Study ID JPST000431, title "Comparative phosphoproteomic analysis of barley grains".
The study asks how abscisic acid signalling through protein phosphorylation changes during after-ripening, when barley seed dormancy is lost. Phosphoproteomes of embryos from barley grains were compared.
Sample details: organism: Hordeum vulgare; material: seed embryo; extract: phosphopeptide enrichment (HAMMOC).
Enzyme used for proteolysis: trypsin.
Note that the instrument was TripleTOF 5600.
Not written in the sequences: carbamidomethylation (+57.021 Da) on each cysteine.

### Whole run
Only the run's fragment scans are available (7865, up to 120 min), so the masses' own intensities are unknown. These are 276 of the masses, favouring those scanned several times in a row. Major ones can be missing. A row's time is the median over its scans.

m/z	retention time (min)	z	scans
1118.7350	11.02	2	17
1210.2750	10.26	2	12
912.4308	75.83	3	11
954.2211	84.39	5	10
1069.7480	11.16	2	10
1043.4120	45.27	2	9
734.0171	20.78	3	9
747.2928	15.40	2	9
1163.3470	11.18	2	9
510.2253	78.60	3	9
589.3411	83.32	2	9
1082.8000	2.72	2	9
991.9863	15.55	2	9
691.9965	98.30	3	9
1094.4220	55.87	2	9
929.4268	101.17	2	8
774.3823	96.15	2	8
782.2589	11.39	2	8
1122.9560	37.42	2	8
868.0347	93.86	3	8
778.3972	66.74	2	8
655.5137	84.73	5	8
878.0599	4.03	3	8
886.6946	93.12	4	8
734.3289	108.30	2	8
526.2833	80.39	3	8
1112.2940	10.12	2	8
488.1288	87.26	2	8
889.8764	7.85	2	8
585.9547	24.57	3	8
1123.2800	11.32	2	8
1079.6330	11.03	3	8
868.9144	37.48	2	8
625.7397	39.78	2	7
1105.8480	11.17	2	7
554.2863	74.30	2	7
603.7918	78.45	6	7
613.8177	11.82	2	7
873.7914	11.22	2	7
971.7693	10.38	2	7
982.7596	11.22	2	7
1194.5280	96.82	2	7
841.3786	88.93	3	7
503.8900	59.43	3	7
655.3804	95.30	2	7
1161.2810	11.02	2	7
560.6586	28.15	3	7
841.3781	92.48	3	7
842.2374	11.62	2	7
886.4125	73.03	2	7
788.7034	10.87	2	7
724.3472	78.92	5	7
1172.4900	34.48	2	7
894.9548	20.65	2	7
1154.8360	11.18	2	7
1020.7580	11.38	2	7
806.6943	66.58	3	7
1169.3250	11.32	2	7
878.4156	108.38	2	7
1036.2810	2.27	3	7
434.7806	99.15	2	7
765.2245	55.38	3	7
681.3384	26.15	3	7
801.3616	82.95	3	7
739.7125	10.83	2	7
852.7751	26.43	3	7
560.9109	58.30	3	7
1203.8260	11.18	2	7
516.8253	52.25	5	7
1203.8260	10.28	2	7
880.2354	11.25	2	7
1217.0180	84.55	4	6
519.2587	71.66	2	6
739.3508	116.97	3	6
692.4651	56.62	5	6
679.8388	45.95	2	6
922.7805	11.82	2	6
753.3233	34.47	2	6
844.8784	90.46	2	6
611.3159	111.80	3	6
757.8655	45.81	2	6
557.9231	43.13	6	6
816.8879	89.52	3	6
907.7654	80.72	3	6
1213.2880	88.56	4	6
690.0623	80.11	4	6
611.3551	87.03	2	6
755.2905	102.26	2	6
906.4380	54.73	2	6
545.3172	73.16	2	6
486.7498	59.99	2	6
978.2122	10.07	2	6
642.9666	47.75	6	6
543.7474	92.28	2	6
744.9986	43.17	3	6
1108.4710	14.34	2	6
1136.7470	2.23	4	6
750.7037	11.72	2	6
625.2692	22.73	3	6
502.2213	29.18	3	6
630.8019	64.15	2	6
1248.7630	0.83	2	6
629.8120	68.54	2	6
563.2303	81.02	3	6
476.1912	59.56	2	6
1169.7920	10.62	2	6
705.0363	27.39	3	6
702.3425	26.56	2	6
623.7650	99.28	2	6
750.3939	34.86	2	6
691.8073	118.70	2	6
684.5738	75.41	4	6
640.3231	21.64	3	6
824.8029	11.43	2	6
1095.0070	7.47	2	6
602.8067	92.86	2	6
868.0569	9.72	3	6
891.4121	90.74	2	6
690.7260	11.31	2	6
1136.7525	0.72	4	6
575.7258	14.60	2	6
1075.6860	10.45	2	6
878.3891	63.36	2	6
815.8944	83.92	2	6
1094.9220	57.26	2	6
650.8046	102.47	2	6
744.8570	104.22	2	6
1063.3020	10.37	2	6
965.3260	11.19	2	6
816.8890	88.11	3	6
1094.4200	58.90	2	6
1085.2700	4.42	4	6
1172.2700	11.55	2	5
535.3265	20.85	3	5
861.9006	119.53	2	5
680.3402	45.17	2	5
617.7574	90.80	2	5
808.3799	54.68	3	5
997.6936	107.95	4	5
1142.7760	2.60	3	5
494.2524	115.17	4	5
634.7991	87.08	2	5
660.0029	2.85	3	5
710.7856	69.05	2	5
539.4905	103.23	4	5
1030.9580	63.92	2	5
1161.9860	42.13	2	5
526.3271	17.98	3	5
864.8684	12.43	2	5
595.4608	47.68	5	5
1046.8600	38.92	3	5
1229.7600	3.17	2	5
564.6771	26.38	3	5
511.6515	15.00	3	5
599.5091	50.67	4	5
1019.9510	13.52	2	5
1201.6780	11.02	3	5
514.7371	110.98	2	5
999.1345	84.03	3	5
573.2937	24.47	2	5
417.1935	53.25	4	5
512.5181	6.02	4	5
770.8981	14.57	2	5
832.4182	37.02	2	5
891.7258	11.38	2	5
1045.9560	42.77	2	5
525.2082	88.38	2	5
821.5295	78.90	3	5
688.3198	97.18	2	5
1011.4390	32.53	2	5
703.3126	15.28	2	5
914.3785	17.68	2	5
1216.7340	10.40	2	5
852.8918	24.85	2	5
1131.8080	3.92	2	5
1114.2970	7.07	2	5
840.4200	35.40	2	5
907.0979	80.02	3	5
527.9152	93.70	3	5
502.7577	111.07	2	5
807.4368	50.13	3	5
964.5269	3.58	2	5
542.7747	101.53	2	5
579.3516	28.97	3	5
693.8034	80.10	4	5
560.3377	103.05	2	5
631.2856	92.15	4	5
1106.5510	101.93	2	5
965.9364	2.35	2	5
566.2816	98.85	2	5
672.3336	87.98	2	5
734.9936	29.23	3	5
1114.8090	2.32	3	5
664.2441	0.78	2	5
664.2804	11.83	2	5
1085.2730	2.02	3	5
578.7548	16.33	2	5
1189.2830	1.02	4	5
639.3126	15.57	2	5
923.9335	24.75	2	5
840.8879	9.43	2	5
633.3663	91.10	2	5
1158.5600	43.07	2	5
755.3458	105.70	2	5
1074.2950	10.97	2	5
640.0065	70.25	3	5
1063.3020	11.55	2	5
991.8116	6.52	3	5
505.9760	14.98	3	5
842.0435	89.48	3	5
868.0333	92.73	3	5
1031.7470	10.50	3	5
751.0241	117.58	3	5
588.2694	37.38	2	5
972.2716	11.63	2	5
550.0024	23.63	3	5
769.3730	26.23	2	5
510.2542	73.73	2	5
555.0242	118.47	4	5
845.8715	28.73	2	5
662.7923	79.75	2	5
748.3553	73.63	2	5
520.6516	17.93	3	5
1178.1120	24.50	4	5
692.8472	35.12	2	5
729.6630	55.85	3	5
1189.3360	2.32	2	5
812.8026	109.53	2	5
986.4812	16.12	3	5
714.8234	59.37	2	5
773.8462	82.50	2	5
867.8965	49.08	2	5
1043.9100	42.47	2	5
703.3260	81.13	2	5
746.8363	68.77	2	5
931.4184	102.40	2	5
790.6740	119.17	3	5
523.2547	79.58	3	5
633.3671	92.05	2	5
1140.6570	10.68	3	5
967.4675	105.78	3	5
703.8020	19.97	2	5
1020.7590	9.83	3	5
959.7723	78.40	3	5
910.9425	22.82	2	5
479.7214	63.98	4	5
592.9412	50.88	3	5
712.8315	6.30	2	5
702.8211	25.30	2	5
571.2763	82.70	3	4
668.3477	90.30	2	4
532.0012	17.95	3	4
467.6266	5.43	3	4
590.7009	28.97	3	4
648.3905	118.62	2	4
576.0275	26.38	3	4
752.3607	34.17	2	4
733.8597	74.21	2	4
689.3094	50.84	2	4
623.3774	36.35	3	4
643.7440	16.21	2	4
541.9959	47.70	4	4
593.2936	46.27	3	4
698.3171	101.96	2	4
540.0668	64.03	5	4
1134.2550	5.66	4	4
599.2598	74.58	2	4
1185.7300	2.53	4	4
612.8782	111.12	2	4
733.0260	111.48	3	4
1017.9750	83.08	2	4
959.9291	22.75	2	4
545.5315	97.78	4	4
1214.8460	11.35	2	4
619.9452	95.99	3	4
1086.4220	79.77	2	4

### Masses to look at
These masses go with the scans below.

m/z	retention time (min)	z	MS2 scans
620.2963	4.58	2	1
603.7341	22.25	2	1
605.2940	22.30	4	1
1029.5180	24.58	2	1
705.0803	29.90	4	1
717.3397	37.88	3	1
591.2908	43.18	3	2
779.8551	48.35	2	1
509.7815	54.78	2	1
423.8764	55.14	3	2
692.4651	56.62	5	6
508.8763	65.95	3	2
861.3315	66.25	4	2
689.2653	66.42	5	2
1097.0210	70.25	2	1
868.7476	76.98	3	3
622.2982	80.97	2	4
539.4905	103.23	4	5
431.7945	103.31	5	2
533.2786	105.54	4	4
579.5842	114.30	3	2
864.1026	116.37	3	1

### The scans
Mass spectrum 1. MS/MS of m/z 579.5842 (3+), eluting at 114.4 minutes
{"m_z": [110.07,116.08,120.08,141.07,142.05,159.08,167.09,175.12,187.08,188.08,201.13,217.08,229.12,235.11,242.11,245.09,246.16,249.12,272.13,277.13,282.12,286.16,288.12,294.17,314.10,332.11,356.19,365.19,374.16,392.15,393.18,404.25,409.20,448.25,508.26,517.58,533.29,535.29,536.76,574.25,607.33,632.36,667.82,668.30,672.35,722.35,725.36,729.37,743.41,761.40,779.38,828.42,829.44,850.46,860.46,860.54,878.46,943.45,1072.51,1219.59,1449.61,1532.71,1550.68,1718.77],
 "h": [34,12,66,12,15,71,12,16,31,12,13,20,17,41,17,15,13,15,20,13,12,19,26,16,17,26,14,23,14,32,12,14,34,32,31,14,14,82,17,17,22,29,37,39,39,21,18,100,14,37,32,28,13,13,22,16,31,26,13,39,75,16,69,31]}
Suggested sequence: DATDDFEDVGHSTTAR
Estimated confidence: near certain
Fragment assignments: 175.12 = y1 +R, 246.16 = y2 +A, 448.25 = y4 +TT, 535.29 = y5 +S, 672.35 = y6 +H, 729.37 = y7 +G, 365.19 = y7++, 828.42 = y8 +V, 943.45 = y9 +D, 1072.51 = y10 +E, 536.76 = y10++, 1219.59 = y11 +F, 1449.61 = y13 +DD, 1550.68 = y14 +T, 288.12 = b3 +DAT, 159.08 = a2, 217.08 = internal TD, 282.12 = internal GHS, 332.11 = internal TDD, 392.15 = internal DFE, 110.07 = H immonium

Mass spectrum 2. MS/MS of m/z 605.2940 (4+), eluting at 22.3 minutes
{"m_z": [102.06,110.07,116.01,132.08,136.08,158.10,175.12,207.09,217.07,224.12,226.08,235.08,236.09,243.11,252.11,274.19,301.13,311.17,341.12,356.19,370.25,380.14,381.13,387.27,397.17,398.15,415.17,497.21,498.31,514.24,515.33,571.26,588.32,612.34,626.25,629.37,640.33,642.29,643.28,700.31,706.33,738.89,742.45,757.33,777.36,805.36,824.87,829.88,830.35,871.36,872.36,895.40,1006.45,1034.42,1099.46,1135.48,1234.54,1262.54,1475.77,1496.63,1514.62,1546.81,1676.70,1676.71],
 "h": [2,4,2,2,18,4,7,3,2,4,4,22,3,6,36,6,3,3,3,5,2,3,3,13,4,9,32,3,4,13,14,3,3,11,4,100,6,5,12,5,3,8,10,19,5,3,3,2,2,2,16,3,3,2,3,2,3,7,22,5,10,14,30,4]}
Suggested sequence: NHYVEGGDAGNRENYINQLVR
Estimated confidence: near certain
Fragment assignments: 175.12 = y1 +R, 274.19 = y2 +V, 387.27 = y3 +L, 515.33 = y4 +Q, 629.37 = y5 +N, 742.45 = y6 +I, 1475.77 = y12, 1546.81 = y13 +A, 252.11 = b2 +NH, 415.17 = b3 +Y, 514.24 = b4 +V, 643.28 = b5 +E, 700.31 = b6 +G, 757.33 = b7 +G, 872.36 = b8 +D, 1676.71 = b15, 895.40 = b16++ +I, 498.31 = y4-NH3, 612.34 = y5-NH3, 235.08 = b2-NH3, 398.15 = b3-NH3, 497.21 = b4-NH3, 626.25 = b5-NH3, 1496.63 = b14-NH3, 830.35 = b15-NH3++, 301.13 = internal HY, 356.19 = internal INQ, 110.07 = H immonium

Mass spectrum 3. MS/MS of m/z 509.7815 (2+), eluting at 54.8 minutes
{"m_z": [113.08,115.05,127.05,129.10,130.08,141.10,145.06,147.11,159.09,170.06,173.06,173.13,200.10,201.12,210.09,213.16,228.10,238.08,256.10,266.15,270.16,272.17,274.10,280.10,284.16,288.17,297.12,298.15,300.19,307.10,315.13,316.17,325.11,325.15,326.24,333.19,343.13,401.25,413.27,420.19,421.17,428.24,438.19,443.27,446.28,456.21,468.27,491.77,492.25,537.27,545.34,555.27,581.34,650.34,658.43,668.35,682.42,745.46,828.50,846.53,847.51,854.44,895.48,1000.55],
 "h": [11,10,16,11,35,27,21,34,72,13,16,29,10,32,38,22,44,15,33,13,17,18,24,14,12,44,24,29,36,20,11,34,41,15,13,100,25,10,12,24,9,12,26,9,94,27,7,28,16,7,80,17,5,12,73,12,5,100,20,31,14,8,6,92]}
Suggested sequence: DGTSLVLWK
Estimated confidence: near certain
Fragment assignments: 147.11 = y1 +K, 333.19 = y2 +W, 446.28 = y3 +L, 545.34 = y4 +V, 658.43 = y5 +L, 745.46 = y6 +S, 274.10 = b3 +DGT, 316.17 = y2-NH3, 828.50 = y7-H2O, 343.13 = b4-H2O, 456.21 = b5-H2O, 555.27 = b6-H2O, 854.44 = b8-H2O, 145.06 = a2, 201.12 = internal SL, 213.16 = internal LV, 159.09 = W immonium

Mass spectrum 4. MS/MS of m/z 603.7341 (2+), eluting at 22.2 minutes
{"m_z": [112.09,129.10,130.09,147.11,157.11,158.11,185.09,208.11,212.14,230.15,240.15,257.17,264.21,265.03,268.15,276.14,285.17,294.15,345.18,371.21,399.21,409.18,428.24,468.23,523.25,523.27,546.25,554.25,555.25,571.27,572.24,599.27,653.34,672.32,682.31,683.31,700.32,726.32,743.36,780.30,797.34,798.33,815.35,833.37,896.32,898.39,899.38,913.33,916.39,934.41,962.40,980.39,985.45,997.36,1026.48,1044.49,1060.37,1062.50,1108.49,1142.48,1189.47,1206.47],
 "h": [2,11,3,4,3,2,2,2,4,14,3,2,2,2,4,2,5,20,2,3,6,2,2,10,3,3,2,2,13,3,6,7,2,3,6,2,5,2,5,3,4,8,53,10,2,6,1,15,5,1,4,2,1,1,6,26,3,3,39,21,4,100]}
Suggested sequence: RQNS[Phospho]MTDM[Oxidation]K
Estimated confidence: near certain
Fragment assignments: 147.11 = y1 +K, 294.15 = y2 +M[Oxidation], 409.18 = y3 +D, 285.17 = b2 +RQ, 399.21 = b3 +N, 913.33 = b7, 1060.37 = b8 +M[Oxidation], 129.10 = y1-H2O, 130.09 = y1-NH3, 230.15 = y2-CH4SO, 276.14 = y2-H2O, 345.18 = y3-CH4SO, 268.15 = b2-NH3, 468.23 = b4-H3PO4, 599.27 = b5-H3PO4, 700.32 = b6-H3PO4, 780.30 = b6-H2O, 815.35 = b7-H3PO4, 962.40 = b8-H3PO4, 257.17 = a2, 371.21 = a3, 1206.47 = precursor

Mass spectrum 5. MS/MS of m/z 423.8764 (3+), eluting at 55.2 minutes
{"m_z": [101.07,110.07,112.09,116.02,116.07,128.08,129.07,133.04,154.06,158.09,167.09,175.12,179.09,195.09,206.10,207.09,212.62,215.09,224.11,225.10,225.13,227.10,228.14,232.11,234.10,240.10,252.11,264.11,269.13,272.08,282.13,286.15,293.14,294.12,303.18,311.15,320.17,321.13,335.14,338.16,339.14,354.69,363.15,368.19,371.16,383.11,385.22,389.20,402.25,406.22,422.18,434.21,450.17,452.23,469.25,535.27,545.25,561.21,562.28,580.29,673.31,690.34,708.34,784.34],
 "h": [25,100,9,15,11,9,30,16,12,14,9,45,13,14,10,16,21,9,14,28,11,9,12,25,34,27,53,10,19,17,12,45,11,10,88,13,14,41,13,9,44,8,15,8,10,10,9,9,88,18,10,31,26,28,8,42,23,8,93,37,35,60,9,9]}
Suggested sequence: GGHSLQQCVQR
Estimated confidence: near certain
Fragment assignments: 175.12 = y1 +R, 303.18 = y2 +Q, 402.25 = y3 +V, 562.28 = y4 +C, 690.34 = y5 +Q, 252.11 = b3 +GGH, 339.14 = b4 +S, 452.23 = b5 +L, 580.29 = b6 +Q, 708.34 = b7 +Q, 158.09 = y1-NH3, 286.15 = y2-NH3, 385.22 = y3-NH3, 545.25 = y4-NH3, 673.31 = y5-NH3, 234.10 = b3-H2O, 321.13 = b4-H2O, 434.21 = b5-H2O, 282.13 = b6-NH3++, 224.11 = a3, 311.15 = a4, 225.10 = internal HS, 228.14 = internal VQ, 110.07 = H immonium, 112.09 = R-NH3 immonium, 133.04 = C(cam) immonium

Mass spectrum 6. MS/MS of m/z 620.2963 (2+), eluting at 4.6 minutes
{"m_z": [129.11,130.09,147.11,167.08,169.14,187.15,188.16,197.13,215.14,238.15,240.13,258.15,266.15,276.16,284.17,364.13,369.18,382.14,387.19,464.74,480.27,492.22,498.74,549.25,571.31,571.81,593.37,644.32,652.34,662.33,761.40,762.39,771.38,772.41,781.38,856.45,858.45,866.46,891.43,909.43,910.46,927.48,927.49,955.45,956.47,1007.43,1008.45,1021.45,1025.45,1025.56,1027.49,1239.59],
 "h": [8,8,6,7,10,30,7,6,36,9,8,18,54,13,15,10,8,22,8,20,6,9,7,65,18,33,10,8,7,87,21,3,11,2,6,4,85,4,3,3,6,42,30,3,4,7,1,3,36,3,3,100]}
Suggested sequence: TLS[Phospho]PVLGSEEK
Estimated confidence: near certain
Fragment assignments: 147.11 = y1 +K, 549.25 = y5, 662.33 = y6 +L, 761.40 = y7 +V, 858.45 = y8 +P, 1025.45 = y9 +S[Phospho], 215.14 = b2 +TL, 382.14 = b3 +S[Phospho], 258.15 = y2-H2O, 387.19 = y3-H2O, 644.32 = y6-H2O, 927.48 = y9-H3PO4, 1007.43 = y9-H2O, 364.13 = b3-H2O, 593.37 = b6-H3PO4, 866.46 = b9-H3PO4, 187.15 = a2, 571.31 = precursor-H3PO4++, 1239.59 = precursor

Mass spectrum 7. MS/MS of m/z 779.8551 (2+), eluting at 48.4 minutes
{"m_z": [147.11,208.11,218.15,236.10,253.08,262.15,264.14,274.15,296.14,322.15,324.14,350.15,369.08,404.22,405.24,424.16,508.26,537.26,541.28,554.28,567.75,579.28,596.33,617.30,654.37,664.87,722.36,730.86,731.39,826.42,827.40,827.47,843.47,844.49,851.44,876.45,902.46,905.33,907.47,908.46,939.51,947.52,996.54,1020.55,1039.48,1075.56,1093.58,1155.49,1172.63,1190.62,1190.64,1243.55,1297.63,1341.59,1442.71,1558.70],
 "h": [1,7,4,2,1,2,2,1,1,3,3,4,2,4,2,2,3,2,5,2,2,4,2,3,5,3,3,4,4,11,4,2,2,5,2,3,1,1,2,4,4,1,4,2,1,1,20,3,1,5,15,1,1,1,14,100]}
Suggested sequence: GGSS[Phospho]PPGIGDIHWAK
Estimated confidence: likely
Other contenders: GGS[Phospho]SPPGIGDIHWAK (long shot)
Same sequence; the site is what is uncertain.
Fragment assignments (first sequence): 147.11 = y1 +K, 218.15 = y2 +A, 541.28 = y4 +HW, 654.37 = y5 +I, 826.42 = y7 +GD, 939.51 = y8 +I, 996.54 = y9 +G, 1093.58 = y10 +P, 1190.64 = y11 +P, 369.08 = b4, 905.33 = b10, 1155.49 = b12 +IH, 1341.59 = b13 +W, 1075.56 = y10-H2O, 1172.63 = y11-H2O, 730.86 = precursor-H3PO4++, 1558.70 = precursor

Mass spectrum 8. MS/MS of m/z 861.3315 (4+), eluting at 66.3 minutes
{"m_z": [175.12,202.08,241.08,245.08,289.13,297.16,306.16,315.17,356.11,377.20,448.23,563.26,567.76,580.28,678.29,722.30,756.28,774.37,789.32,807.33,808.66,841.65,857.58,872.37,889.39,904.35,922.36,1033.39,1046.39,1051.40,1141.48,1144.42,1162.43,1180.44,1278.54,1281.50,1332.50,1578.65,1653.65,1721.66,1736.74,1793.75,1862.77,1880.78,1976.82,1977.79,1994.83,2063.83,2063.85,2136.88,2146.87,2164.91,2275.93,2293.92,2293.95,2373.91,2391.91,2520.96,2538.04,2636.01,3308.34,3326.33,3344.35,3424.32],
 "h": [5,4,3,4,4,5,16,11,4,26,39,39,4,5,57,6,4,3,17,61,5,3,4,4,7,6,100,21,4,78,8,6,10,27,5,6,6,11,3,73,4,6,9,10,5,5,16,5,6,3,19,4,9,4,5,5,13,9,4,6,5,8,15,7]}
Suggested sequence: NSIAGHGHDHDHGQDTGGS[Phospho]NSTEEDEDDAAMR
Estimated confidence: toss-up
Other contenders: NSIAGHGHDHDHGQDTGGSNS[Phospho]TEEDEDDAAMR (long shot); NSIAGHGHDHDHGQDT[Phospho]GGSNSTEEDEDDAAMR (long shot)
Same sequence; the site is what is uncertain.
Fragment assignments (first sequence): 175.12 = y1 +R, 306.16 = y2 +M, 377.20 = y3 +A, 448.23 = y4 +A, 563.26 = y5 +D, 678.29 = y6 +D, 807.33 = y7 +E, 922.36 = y8 +D, 1051.40 = y9 +E, 1180.44 = y10 +E, 1281.50 = y11 +T, 202.08 = b2 +NS, 315.17 = b3 +I, 580.28 = b6 +AGH, 774.37 = b8 +GH, 889.39 = b9 +D, 1141.48 = b11 +HD, 1278.54 = b12 +H, 1578.65 = b15 +GQD, 1736.74 = b17 +TG, 1793.75 = b18 +G, 2391.91 = b23, 2520.96 = b24 +E, 2636.01 = b25 +D, 1046.39 = b30+++, 289.13 = y2-NH3, 789.32 = y7-H2O, 904.35 = y8-H2O, 1033.39 = y9-H2O, 1162.43 = y10-H2O, 297.16 = b3-H2O, 872.37 = b9-NH3, 1862.77 = b19-H3PO4, 1976.82 = b20-H3PO4, 2063.83 = b21-H3PO4, 2164.91 = b22-H3PO4, 2293.92 = b23-H3PO4, 2373.91 = b23-H2O, 2538.04 = b25-H3PO4, 245.08 = internal ED

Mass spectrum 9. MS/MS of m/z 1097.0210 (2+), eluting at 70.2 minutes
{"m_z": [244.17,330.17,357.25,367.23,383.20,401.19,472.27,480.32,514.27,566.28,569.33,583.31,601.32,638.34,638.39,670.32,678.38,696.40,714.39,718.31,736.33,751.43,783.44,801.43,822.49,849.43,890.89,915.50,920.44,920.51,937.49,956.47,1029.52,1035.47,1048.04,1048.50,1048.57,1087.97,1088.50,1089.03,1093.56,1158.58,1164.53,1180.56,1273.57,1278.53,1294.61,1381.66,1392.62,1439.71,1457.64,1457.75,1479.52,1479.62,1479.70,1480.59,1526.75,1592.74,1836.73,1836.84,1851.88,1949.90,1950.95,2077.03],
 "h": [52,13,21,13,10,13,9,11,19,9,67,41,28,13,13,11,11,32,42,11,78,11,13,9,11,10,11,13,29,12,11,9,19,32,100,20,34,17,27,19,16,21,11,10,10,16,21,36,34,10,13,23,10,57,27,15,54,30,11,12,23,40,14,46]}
Suggested sequence: IALDTSISNNEDALS[Phospho]PDLPK
Estimated confidence: near certain
Fragment assignments: 244.17 = y2 +PK, 357.25 = y3 +L, 472.27 = y4 +D, 569.33 = y5 +P, 736.33 = y6 +S[Phospho], 849.43 = y7 +L, 920.44 = y8 +A, 1035.47 = y9 +D, 1164.53 = y10 +E, 1392.62 = y12 +NN, 1479.62 = y13 +S, 1592.74 = y14 +I, 601.32 = b6, 714.39 = b7 +I, 801.43 = b8 +S, 1029.52 = b10 +NN, 1158.58 = b11 +E, 1273.57 = b12 +D, 1949.90 = b18, 718.31 = y6-H2O, 751.43 = y7-H3PO4, 822.49 = y8-H3PO4, 937.49 = y9-H3PO4, 1180.56 = y11-H3PO4, 1294.61 = y12-H3PO4, 1381.66 = y13-H3PO4, 583.31 = b6-H2O, 696.40 = b7-H2O, 783.44 = b8-H2O, 1439.71 = b14-H2O, 1526.75 = b15-H3PO4, 1851.88 = b18-H3PO4, 1048.04 = precursor-H3PO4++, 1088.50 = precursor-NH3++

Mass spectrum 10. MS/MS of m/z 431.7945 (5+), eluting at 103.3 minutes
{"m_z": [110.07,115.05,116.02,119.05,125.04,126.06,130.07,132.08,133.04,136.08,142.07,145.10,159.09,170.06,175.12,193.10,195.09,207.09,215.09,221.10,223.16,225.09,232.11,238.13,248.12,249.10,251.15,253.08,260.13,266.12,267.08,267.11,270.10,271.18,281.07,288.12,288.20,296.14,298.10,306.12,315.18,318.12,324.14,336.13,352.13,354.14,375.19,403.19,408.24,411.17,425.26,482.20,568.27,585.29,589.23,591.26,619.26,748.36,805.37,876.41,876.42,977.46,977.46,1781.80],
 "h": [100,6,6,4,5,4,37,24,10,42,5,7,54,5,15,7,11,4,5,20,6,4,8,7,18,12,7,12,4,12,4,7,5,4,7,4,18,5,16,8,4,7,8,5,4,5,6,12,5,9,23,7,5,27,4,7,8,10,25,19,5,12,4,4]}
Suggested sequence: NCVSEHGAHWTAGYCHLR
Estimated confidence: near certain
Fragment assignments: 175.12 = y1 +R, 288.20 = y2 +L, 425.26 = y3 +H, 585.29 = y4 +C, 748.36 = y5 +Y, 805.37 = y6 +G, 403.19 = y6++, 876.42 = y7 +A, 977.46 = y8 +T, 1781.80 = y15, 271.18 = y2-NH3, 408.24 = y3-NH3, 568.27 = y4-NH3, 195.09 = internal HG, 223.16 = internal HL-CO, 251.15 = internal HL, 266.12 = internal HGA, 298.10 = internal CH, 336.13 = internal SEH-H2O, 354.14 = internal SEH, 110.07 = H immonium, 133.04 = C(cam) immonium, 136.08 = Y immonium, 159.09 = W immonium

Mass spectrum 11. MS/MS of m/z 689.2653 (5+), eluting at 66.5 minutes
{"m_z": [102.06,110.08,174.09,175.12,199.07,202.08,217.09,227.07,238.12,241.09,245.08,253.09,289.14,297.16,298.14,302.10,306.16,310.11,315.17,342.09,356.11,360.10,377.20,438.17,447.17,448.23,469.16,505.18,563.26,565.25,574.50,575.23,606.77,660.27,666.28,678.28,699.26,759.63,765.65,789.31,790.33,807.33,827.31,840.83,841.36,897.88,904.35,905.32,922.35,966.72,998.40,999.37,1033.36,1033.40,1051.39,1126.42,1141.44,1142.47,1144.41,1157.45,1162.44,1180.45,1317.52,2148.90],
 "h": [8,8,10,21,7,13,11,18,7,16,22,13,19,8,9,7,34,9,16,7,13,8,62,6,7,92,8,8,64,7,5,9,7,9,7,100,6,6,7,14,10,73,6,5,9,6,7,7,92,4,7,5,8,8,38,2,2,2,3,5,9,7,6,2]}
Suggested sequence: NSIAGHGHDHDHGQDTGGS[Phospho]NSTEEDEDDAAMR
Estimated confidence: long shot
Other contenders: NSIAGHGHDHDHGQDTGGSNS[Phospho]TEEDEDDAAMR (long shot); NSIAGHGHDHDHGQDT[Phospho]GGSNSTEEDEDDAAMR (long shot); NSIAGHGHDHDHGQDTGGSNST[Phospho]EEDEDDAAMR (long shot)
Same sequence; the site is what is uncertain.
Fragment assignments (first sequence): 175.12 = y1 +R, 306.16 = y2 +M, 377.20 = y3 +A, 448.23 = y4 +A, 563.26 = y5 +D, 678.28 = y6 +D, 807.33 = y7 +E, 922.35 = y8 +D, 1051.39 = y9 +E, 1180.45 = y10 +E, 202.08 = b2 +NS, 315.17 = b3 +I, 660.27 = y6-H2O, 789.31 = y7-H2O, 904.35 = y8-H2O, 905.32 = y8-NH3, 1033.40 = y9-H2O, 1162.44 = y10-H2O, 297.16 = b3-H2O, 298.14 = b3-NH3, 1317.52 = b13-H2O, 174.09 = a2, 245.08 = internal ED, 253.09 = internal HD, 302.10 = internal DDA, 438.17 = internal DHGQ, 447.17 = internal HGHD, 505.18 = internal HDHD, 102.06 = E immonium

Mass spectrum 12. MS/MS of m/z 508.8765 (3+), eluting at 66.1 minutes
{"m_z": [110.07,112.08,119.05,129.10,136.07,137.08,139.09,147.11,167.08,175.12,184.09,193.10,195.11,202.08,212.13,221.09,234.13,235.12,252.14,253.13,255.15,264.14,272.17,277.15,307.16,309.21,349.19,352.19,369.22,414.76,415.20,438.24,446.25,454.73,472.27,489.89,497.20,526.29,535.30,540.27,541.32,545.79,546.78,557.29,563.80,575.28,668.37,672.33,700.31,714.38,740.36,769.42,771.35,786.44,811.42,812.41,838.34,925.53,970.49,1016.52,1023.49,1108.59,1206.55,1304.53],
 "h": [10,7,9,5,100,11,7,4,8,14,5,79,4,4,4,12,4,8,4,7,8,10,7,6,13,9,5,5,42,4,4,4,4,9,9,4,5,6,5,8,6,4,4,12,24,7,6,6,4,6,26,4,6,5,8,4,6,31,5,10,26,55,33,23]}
Suggested sequence: GYGGS[Phospho]PPHRS[Phospho]PPR
Estimated confidence: very likely
Fragment assignments: 175.12 = y1 +R, 272.17 = y2 +P, 369.22 = y3 +P, 415.20 = y6++ +HRS[Phospho], 1023.49 = y8 +PP, 1304.53 = y11 +GGS[Phospho], 221.09 = b2 +GY, 255.15 = y2-NH3, 352.19 = y3-NH3, 575.28 = y10-H3PO4++, 1206.55 = y11-H3PO4, 193.10 = a2, 195.11 = internal PP, 235.12 = internal PH, 136.07 = Y immonium

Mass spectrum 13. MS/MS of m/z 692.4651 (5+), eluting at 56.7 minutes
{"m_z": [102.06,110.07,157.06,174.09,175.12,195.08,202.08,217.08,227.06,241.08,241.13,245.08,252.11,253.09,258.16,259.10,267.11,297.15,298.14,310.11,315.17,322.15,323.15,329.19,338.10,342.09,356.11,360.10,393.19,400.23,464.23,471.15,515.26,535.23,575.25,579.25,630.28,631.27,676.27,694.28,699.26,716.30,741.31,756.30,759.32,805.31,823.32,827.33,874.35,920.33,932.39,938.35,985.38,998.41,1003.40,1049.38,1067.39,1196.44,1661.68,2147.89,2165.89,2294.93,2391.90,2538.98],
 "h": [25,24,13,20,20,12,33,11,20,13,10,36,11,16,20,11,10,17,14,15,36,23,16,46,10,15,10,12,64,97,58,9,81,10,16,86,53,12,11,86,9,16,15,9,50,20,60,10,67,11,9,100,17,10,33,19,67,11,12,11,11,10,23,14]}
Suggested sequence: NSIAGHGHDHDHGQDTGGS[Phospho]NSTEEDEDDAAM[Oxidation]R
Estimated confidence: long shot
Other contenders: NSIAGHGHDHDHGQDTGGSNS[Phospho]TEEDEDDAAM[Oxidation]R (long shot); NSIAGHGHDHDHGQDT[Phospho]GGSNSTEEDEDDAAM[Oxidation]R (long shot); NSIAGHGHDHDHGQDTGGSNST[Phospho]EEDEDDAAM[Oxidation]R (long shot)
Same sequence; the site is what is uncertain.
Fragment assignments (first sequence): 175.12 = y1 +R, 322.15 = y2 +M[Oxidation], 393.19 = y3 +A, 464.23 = y4 +A, 579.25 = y5 +D, 694.28 = y6 +D, 823.32 = y7 +E, 938.35 = y8 +D, 1067.39 = y9 +E, 1196.44 = y10 +E, 202.08 = b2 +NS, 315.17 = b3 +I, 2391.90 = b23, 258.16 = y2-CH4SO, 329.19 = y3-CH4SO, 400.23 = y4-CH4SO, 515.26 = y5-CH4SO, 630.28 = y6-CH4SO, 676.27 = y6-H2O, 759.32 = y7-CH4SO, 805.31 = y7-H2O, 874.35 = y8-CH4SO, 920.33 = y8-H2O, 1003.40 = y9-CH4SO, 1049.38 = y9-H2O, 297.15 = b3-H2O, 1661.68 = b16-H2O, 174.09 = a2, 227.06 = internal ED-H2O, 245.08 = internal ED, 252.11 = internal GHG, 253.09 = internal HD, 310.11 = internal GHD, 342.09 = internal DED-H2O, 360.10 = internal DED, 102.06 = E immonium, 110.07 = H immonium

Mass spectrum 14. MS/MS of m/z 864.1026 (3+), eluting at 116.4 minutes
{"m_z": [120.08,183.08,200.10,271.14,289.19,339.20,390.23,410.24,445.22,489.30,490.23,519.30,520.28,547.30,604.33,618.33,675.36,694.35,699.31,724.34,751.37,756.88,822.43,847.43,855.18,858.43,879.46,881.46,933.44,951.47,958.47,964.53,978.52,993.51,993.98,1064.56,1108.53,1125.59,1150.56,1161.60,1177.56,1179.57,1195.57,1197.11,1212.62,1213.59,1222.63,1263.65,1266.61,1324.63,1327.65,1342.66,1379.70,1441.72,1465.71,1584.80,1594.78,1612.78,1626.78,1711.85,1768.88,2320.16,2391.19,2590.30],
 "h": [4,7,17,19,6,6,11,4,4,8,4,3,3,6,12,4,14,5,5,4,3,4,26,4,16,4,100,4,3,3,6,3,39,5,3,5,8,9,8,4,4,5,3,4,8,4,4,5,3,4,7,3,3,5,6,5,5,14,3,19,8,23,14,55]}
Suggested sequence: AQAPIQAHFGELDSFVGFADVTAAK
Estimated confidence: near certain
Fragment assignments: 289.19 = y3 +AAK, 390.23 = y4 +T, 489.30 = y5 +V, 604.33 = y6 +D, 675.36 = y7 +A, 822.43 = y8 +F, 879.46 = y9 +G, 978.52 = y10 +V, 1125.59 = y11 +F, 1212.62 = y12 +S, 1327.65 = y13 +D, 1626.78 = y16 +GEL, 2320.16 = y22, 2391.19 = y23 +A, 200.10 = b2 +AQ, 271.14 = b3 +A, 1150.56 = b11, 1263.65 = b12 +L, 1465.71 = b14 +DS, 1612.78 = b15 +F, 1711.85 = b16 +V, 1768.88 = b17 +G, 958.47 = b18++ +F, 993.98 = b19++ +A, 183.08 = b2-NH3, 724.34 = b14-H2O++, 1594.78 = b15-H2O, 847.43 = b16-H2O++, 1213.59 = b24-H2O++, 858.43 = precursor-NH3+++, 2590.30 = precursor, 339.20 = internal PIQ, 410.24 = internal QAPI, 547.30 = internal PIQAH, 120.08 = F immonium

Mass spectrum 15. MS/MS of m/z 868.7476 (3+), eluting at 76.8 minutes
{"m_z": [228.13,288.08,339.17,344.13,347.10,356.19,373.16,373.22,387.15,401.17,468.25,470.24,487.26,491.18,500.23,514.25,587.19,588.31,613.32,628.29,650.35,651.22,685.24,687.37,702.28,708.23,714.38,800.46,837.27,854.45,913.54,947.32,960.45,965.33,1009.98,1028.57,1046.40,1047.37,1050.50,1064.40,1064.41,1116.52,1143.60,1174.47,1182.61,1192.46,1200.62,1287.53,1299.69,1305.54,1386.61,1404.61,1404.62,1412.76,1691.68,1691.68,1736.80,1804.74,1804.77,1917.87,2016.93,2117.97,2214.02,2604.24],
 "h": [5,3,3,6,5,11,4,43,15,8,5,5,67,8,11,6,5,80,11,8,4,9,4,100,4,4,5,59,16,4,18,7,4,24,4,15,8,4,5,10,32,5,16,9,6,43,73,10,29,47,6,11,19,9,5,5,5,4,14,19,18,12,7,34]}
Suggested sequence: MTEECGEQVQIVGDDLLVTNPTR
Estimated confidence: near certain
Fragment assignments: 373.22 = y3 +PTR, 487.26 = y4 +N, 588.31 = y5 +T, 687.37 = y6 +V, 800.46 = y7 +L, 913.54 = y8 +L, 1028.57 = y9 +D, 1143.60 = y10 +D, 1200.62 = y11 +G, 1299.69 = y12 +V, 650.35 = y12++, 1412.76 = y13 +I, 491.18 = b4, 651.22 = b5 +C, 708.23 = b6 +G, 837.27 = b7 +E, 965.33 = b8 +Q, 1064.40 = b9 +V, 1192.46 = b10 +Q, 1305.54 = b11 +I, 1404.61 = b12 +V, 1691.68 = b15 +GDD, 1804.77 = b16 +L, 1917.87 = b17 +L, 2016.93 = b18 +V, 2117.97 = b19 +T, 356.19 = y3-NH3, 470.24 = y4-NH3, 1182.61 = y11-H2O, 344.13 = b3-H2O, 947.32 = b8-H2O, 1047.37 = b9-NH3, 1287.53 = b11-H2O, 1386.61 = b12-H2O, 2214.02 = b20-H2O, 2604.24 = precursor, 288.08 = internal GDD, 387.15 = internal VGDD, 401.17 = internal GDDL

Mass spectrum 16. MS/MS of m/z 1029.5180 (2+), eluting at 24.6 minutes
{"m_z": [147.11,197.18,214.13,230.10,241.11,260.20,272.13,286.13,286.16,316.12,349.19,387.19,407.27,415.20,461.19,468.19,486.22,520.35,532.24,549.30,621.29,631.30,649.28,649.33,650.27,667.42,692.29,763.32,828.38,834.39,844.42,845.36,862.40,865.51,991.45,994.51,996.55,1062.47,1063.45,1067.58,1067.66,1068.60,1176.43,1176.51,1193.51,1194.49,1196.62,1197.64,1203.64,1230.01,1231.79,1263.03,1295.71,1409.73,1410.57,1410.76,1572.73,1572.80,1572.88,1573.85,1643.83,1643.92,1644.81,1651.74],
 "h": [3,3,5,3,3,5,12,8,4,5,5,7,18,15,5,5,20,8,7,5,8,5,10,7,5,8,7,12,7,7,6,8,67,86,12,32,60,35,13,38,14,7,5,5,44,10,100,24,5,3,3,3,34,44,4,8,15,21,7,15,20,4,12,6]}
Suggested sequence: DVAEAYNVEAMPTFLFIK
Estimated confidence: near certain
Fragment assignments: 147.11 = y1 +K, 407.27 = y3 +FI, 520.35 = y4 +L, 667.42 = y5 +F, 865.51 = y7 +PT, 996.55 = y8 +M, 1067.58 = y9 +A, 1196.62 = y10 +E, 1295.71 = y11 +V, 1409.73 = y12 +N, 1572.80 = y13 +Y, 1643.83 = y14 +A, 486.22 = b5, 649.28 = b6 +Y, 763.32 = b7 +N, 862.40 = b8 +V, 991.45 = b9 +E, 1062.47 = b10 +A, 1193.51 = b11 +M, 1651.74 = b15, 845.36 = b8-NH3, 1176.51 = b11-NH3, 834.39 = a8

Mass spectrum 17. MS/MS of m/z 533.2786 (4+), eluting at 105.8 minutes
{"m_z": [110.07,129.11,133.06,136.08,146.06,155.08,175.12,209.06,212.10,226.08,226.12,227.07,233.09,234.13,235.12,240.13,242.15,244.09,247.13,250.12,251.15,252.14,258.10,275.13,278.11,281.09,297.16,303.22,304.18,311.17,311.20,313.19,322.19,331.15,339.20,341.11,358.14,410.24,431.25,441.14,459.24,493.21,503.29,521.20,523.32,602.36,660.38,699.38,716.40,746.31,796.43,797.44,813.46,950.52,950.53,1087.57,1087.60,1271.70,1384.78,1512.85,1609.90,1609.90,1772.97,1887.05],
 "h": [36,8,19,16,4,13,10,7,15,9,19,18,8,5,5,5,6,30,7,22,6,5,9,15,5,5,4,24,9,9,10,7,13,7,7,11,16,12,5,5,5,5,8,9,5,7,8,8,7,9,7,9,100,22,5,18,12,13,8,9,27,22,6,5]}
Suggested sequence: DQNYPGAIAIHHPNVAEKR
Estimated confidence: near certain
Fragment assignments: 175.12 = y1 +R, 303.22 = y2 +K, 503.29 = y4 +AE, 602.36 = y5 +V, 716.40 = y6 +N, 813.46 = y7 +P, 950.52 = y8 +H, 1087.57 = y9 +H, 1271.70 = y11 +AI, 1384.78 = y12 +I, 1512.85 = y14 +GA, 1609.90 = y15 +P, 1772.97 = y16 +Y, 244.09 = b2 +DQ, 358.14 = b3 +N, 521.20 = b4 +Y, 746.31 = b7 +PGA, 699.38 = y6-NH3, 796.43 = y7-NH3, 226.08 = b2-H2O, 227.07 = b2-NH3, 341.11 = b3-NH3, 493.21 = a4, 155.08 = internal PG, 212.10 = internal PN, 226.12 = internal PGA, 235.12 = internal HP, 242.15 = internal GAI, 247.13 = internal HH-CO, 250.12 = internal NY-CO, 251.15 = internal IH, 275.13 = internal HH, 278.11 = internal NY, 311.17 = internal PNV, 322.19 = internal AIH, 339.20 = internal PGAI, 410.24 = internal PGAIA, 459.24 = internal AIHH, 523.32 = internal PGAIAI, 110.07 = H immonium, 136.08 = Y immonium

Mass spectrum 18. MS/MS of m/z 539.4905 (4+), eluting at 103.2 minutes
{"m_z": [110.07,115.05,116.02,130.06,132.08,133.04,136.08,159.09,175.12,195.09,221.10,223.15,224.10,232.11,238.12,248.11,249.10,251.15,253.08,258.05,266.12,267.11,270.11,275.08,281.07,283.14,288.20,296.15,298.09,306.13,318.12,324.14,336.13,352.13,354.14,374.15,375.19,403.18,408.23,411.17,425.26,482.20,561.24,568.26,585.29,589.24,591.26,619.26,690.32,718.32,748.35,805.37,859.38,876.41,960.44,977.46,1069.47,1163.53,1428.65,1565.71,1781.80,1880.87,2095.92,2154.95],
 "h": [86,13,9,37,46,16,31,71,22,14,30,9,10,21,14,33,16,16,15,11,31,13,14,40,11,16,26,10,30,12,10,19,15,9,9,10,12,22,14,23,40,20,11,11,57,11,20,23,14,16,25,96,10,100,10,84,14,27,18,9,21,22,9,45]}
Same neutral mass as scan 10, in a different charge state and at about the same time. Recurring here: scan 10's y2, y3, y4, y5, y6, y7, y8 and y15.
Suggested sequence: NCVSEHGAHWTAGYCHLR
Estimated confidence: near certain
Fragment assignments: 175.12 = y1 +R, 288.20 = y2 +L, 425.26 = y3 +H, 585.29 = y4 +C, 748.35 = y5 +Y, 805.37 = y6 +G, 876.41 = y7 +A, 977.46 = y8 +T, 1163.53 = y9 +W, 1428.65 = y12 +GAH, 1565.71 = y13 +H, 1781.80 = y15 +SE, 1880.87 = y16 +V, 275.08 = b2 +NC, 374.15 = b3 +V, 408.23 = y3-NH3, 568.26 = y4-NH3, 859.38 = y7-NH3, 960.44 = y8-NH3, 258.05 = b2-NH3, 195.09 = internal HG, 223.15 = internal HL-CO, 251.15 = internal HL, 266.12 = internal HGA, 298.09 = internal CH, 403.18 = internal HGAH, 110.07 = H immonium, 133.04 = C(cam) immonium, 136.08 = Y immonium, 159.09 = W immonium

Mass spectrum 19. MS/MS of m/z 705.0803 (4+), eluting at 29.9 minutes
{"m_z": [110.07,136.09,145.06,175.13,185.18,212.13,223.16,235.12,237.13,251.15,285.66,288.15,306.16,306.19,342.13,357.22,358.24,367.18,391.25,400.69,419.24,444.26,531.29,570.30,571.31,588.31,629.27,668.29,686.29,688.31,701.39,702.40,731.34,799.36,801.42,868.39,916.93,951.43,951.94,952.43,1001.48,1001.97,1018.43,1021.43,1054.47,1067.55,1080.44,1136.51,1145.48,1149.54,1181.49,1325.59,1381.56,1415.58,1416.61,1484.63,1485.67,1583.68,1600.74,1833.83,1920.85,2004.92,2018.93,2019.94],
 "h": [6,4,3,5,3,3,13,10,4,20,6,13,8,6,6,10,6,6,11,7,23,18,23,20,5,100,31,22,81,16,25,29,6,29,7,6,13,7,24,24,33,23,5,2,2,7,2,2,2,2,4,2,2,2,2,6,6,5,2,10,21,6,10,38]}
Suggested sequence: APHLPGNQNNESTHTYASVIGSSLS[Phospho]R
Estimated confidence: likely
Other contenders: APHLPGNQNNESTHTYASVIGSS[Phospho]LSR (long shot)
Same sequence; the site is what is uncertain.
Fragment assignments (first sequence): 629.27 = y5, 686.29 = y6 +G, 799.36 = y7 +I, 668.29 = y18+++, 306.16 = b3 +APH, 419.24 = b4 +L, 916.93 = b17++, 2018.93 = b19 +SV, 357.22 = y3-H3PO4, 444.26 = y4-H3PO4, 531.29 = y5-H3PO4, 588.31 = y6-H3PO4, 701.39 = y7-H3PO4, 288.15 = b3-H2O, 951.43 = b18-H2O++, 951.94 = b18-NH3++, 391.25 = a4, 235.12 = internal PH, 251.15 = internal HL, 110.07 = H immonium

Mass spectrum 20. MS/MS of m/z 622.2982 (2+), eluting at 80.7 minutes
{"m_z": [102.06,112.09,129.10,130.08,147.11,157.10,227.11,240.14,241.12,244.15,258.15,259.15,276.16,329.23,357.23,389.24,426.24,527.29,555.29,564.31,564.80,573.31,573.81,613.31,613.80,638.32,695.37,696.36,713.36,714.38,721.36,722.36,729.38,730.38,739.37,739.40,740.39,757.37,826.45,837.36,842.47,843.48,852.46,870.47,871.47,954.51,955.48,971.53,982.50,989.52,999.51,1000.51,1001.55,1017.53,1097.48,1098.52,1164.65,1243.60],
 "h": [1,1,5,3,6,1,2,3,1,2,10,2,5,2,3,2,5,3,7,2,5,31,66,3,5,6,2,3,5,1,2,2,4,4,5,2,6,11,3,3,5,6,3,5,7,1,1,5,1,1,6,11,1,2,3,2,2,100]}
Suggested sequence: unknown

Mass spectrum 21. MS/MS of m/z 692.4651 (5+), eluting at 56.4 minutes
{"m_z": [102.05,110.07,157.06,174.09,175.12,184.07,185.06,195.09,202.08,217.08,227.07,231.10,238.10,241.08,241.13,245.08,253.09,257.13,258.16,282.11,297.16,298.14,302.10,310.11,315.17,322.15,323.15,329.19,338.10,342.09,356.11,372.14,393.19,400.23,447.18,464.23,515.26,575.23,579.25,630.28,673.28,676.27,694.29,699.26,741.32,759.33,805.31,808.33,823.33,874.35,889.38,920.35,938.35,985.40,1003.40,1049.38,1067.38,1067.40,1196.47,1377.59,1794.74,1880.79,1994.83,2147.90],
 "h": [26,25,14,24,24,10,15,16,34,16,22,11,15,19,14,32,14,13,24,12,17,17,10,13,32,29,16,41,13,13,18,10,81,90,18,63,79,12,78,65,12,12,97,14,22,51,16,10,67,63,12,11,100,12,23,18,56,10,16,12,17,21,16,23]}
Suggested sequence: NSIAGHGHDHDHGQDTGGSNS[Phospho]TEEDEDDAAM[Oxidation]R
Estimated confidence: long shot
Other contenders: NSIAGHGHDHDHGQDTGGS[Phospho]NSTEEDEDDAAM[Oxidation]R (long shot); NSIAGHGHDHDHGQDT[Phospho]GGSNSTEEDEDDAAM[Oxidation]R (long shot); NSIAGHGHDHDHGQDTGGSNST[Phospho]EEDEDDAAM[Oxidation]R (long shot)
Same sequence; the site is what is uncertain.
Fragment assignments (first sequence): 175.12 = y1 +R, 322.15 = y2 +M[Oxidation], 393.19 = y3 +A, 464.23 = y4 +A, 579.25 = y5 +D, 694.29 = y6 +D, 823.33 = y7 +E, 938.35 = y8 +D, 1067.40 = y9 +E, 202.08 = b2 +NS, 315.17 = b3 +I, 889.38 = b9, 1880.79 = b19, 1994.83 = b20 +N, 1196.47 = b23++ +S[Phospho]TE, 258.16 = y2-CH4SO, 329.19 = y3-CH4SO, 400.23 = y4-CH4SO, 515.26 = y5-CH4SO, 630.28 = y6-CH4SO, 676.27 = y6-H2O, 759.33 = y7-CH4SO, 805.31 = y7-H2O, 874.35 = y8-CH4SO, 920.35 = y8-H2O, 1003.40 = y9-CH4SO, 1049.38 = y9-H2O, 184.07 = b2-H2O, 297.16 = b3-H2O, 298.14 = b3-NH3, 174.09 = a2, 195.09 = internal GH, 227.07 = internal ED-H2O, 231.10 = internal TE, 245.08 = internal ED, 302.10 = internal DDA, 102.05 = E immonium, 110.07 = H immonium

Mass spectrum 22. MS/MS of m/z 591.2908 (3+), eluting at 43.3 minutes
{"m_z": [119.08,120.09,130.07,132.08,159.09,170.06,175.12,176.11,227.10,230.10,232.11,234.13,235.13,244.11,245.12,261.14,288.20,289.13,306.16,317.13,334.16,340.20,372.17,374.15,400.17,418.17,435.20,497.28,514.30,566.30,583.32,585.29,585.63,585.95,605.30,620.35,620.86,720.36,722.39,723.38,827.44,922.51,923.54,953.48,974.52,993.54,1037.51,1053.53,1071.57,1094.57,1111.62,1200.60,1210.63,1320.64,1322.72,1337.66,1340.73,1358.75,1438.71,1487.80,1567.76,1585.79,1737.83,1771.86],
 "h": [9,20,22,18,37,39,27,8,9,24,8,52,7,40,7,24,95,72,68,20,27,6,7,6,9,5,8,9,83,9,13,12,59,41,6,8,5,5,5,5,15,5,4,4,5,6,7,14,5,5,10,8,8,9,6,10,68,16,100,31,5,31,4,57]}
Suggested sequence: WFTQTASLRS[Phospho]PEIR
Estimated confidence: very likely
Fragment assignments: 175.12 = y1 +R, 288.20 = y2 +I, 514.30 = y4 +PE, 1037.51 = y8, 605.30 = y10++ +TA, 1337.66 = y11 +Q, 1438.71 = y12 +T, 1585.79 = y13 +F, 334.16 = b2 +WF, 435.20 = b3 +T, 497.28 = y4-NH3, 583.32 = y5-H3PO4, 1111.62 = y10-H3PO4, 1320.64 = y11-NH3, 620.35 = y11-H3PO4++, 1340.73 = y12-H3PO4, 1487.80 = y13-H3PO4, 1567.76 = y13-H2O, 306.16 = a2, 585.29 = precursor-H2O+++, 1771.86 = precursor, 159.09 = W immonium

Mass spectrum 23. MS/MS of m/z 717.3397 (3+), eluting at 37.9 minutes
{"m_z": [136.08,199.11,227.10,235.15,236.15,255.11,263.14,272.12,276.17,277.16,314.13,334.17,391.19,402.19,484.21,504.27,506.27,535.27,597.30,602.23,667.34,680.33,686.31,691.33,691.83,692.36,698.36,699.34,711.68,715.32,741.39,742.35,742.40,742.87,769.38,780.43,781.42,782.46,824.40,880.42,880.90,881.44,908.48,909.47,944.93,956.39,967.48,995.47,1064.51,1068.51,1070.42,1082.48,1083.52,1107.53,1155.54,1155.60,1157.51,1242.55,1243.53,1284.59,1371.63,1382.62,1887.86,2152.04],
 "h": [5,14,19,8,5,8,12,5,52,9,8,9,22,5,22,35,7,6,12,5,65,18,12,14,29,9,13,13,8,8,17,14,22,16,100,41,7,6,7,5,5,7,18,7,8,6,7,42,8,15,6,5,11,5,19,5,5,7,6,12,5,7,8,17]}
Suggested sequence: DRPDLTAPESCQLYLDTR
Estimated confidence: very likely
Fragment assignments: 276.17 = y2 +TR, 391.19 = y3 +D, 504.27 = y4 +L, 667.34 = y5 +Y, 334.17 = y5++, 780.43 = y6 +L, 908.48 = y7 +Q, 1068.51 = y8 +C, 1155.54 = y9 +S, 1284.59 = y10 +E, 691.33 = y11++ +P, 484.21 = b4, 597.30 = b5 +L, 698.36 = b6 +T, 769.38 = b7 +A, 995.47 = b9 +PE, 1242.55 = b11 +SC, 742.35 = b13++ +QL, 880.42 = b15++ +YL, 255.11 = b2-NH3, 680.33 = b6-H2O, 1064.51 = b10-H2O, 741.39 = a7, 967.48 = a9, 227.10 = internal PE, 314.13 = internal PES, 136.08 = Y immonium

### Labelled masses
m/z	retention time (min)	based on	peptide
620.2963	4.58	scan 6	TLS[Phospho]PVLGSEEK
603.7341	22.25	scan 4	RQNS[Phospho]MTDM[Oxidation]K
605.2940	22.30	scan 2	NHYVEGGDAGNRENYINQLVR
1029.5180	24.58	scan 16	DVAEAYNVEAMPTFLFIK
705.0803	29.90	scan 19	APHLPGNQNNESTHTYASVIGSSLS[Phospho]R (site uncertain)
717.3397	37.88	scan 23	DRPDLTAPESCQLYLDTR
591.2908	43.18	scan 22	WFTQTASLRS[Phospho]PEIR
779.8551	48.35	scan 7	GGSS[Phospho]PPGIGDIHWAK (site uncertain)
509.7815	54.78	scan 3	DGTSLVLWK
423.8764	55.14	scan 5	GGHSLQQCVQR
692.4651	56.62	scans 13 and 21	NSIAGHGHDHDHGQDTGGS[Phospho]NSTEEDEDDAAM[Oxidation]R (site uncertain)
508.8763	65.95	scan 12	GYGGS[Phospho]PPHRS[Phospho]PPR
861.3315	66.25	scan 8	NSIAGHGHDHDHGQDTGGS[Phospho]NSTEEDEDDAAMR (site uncertain)
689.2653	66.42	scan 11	NSIAGHGHDHDHGQDTGGS[Phospho]NSTEEDEDDAAMR (site uncertain)
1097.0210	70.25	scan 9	IALDTSISNNEDALS[Phospho]PDLPK
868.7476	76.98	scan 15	MTEECGEQVQIVGDDLLVTNPTR
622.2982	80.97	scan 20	unlabelled
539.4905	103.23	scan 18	NCVSEHGAHWTAGYCHLR
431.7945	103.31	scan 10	NCVSEHGAHWTAGYCHLR
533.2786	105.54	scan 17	DQNYPGAIAIHHPNVAEKR
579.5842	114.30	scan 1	DATDDFEDVGHSTTAR
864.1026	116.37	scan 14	AQAPIQAHFGELDSFVGFADVTAAK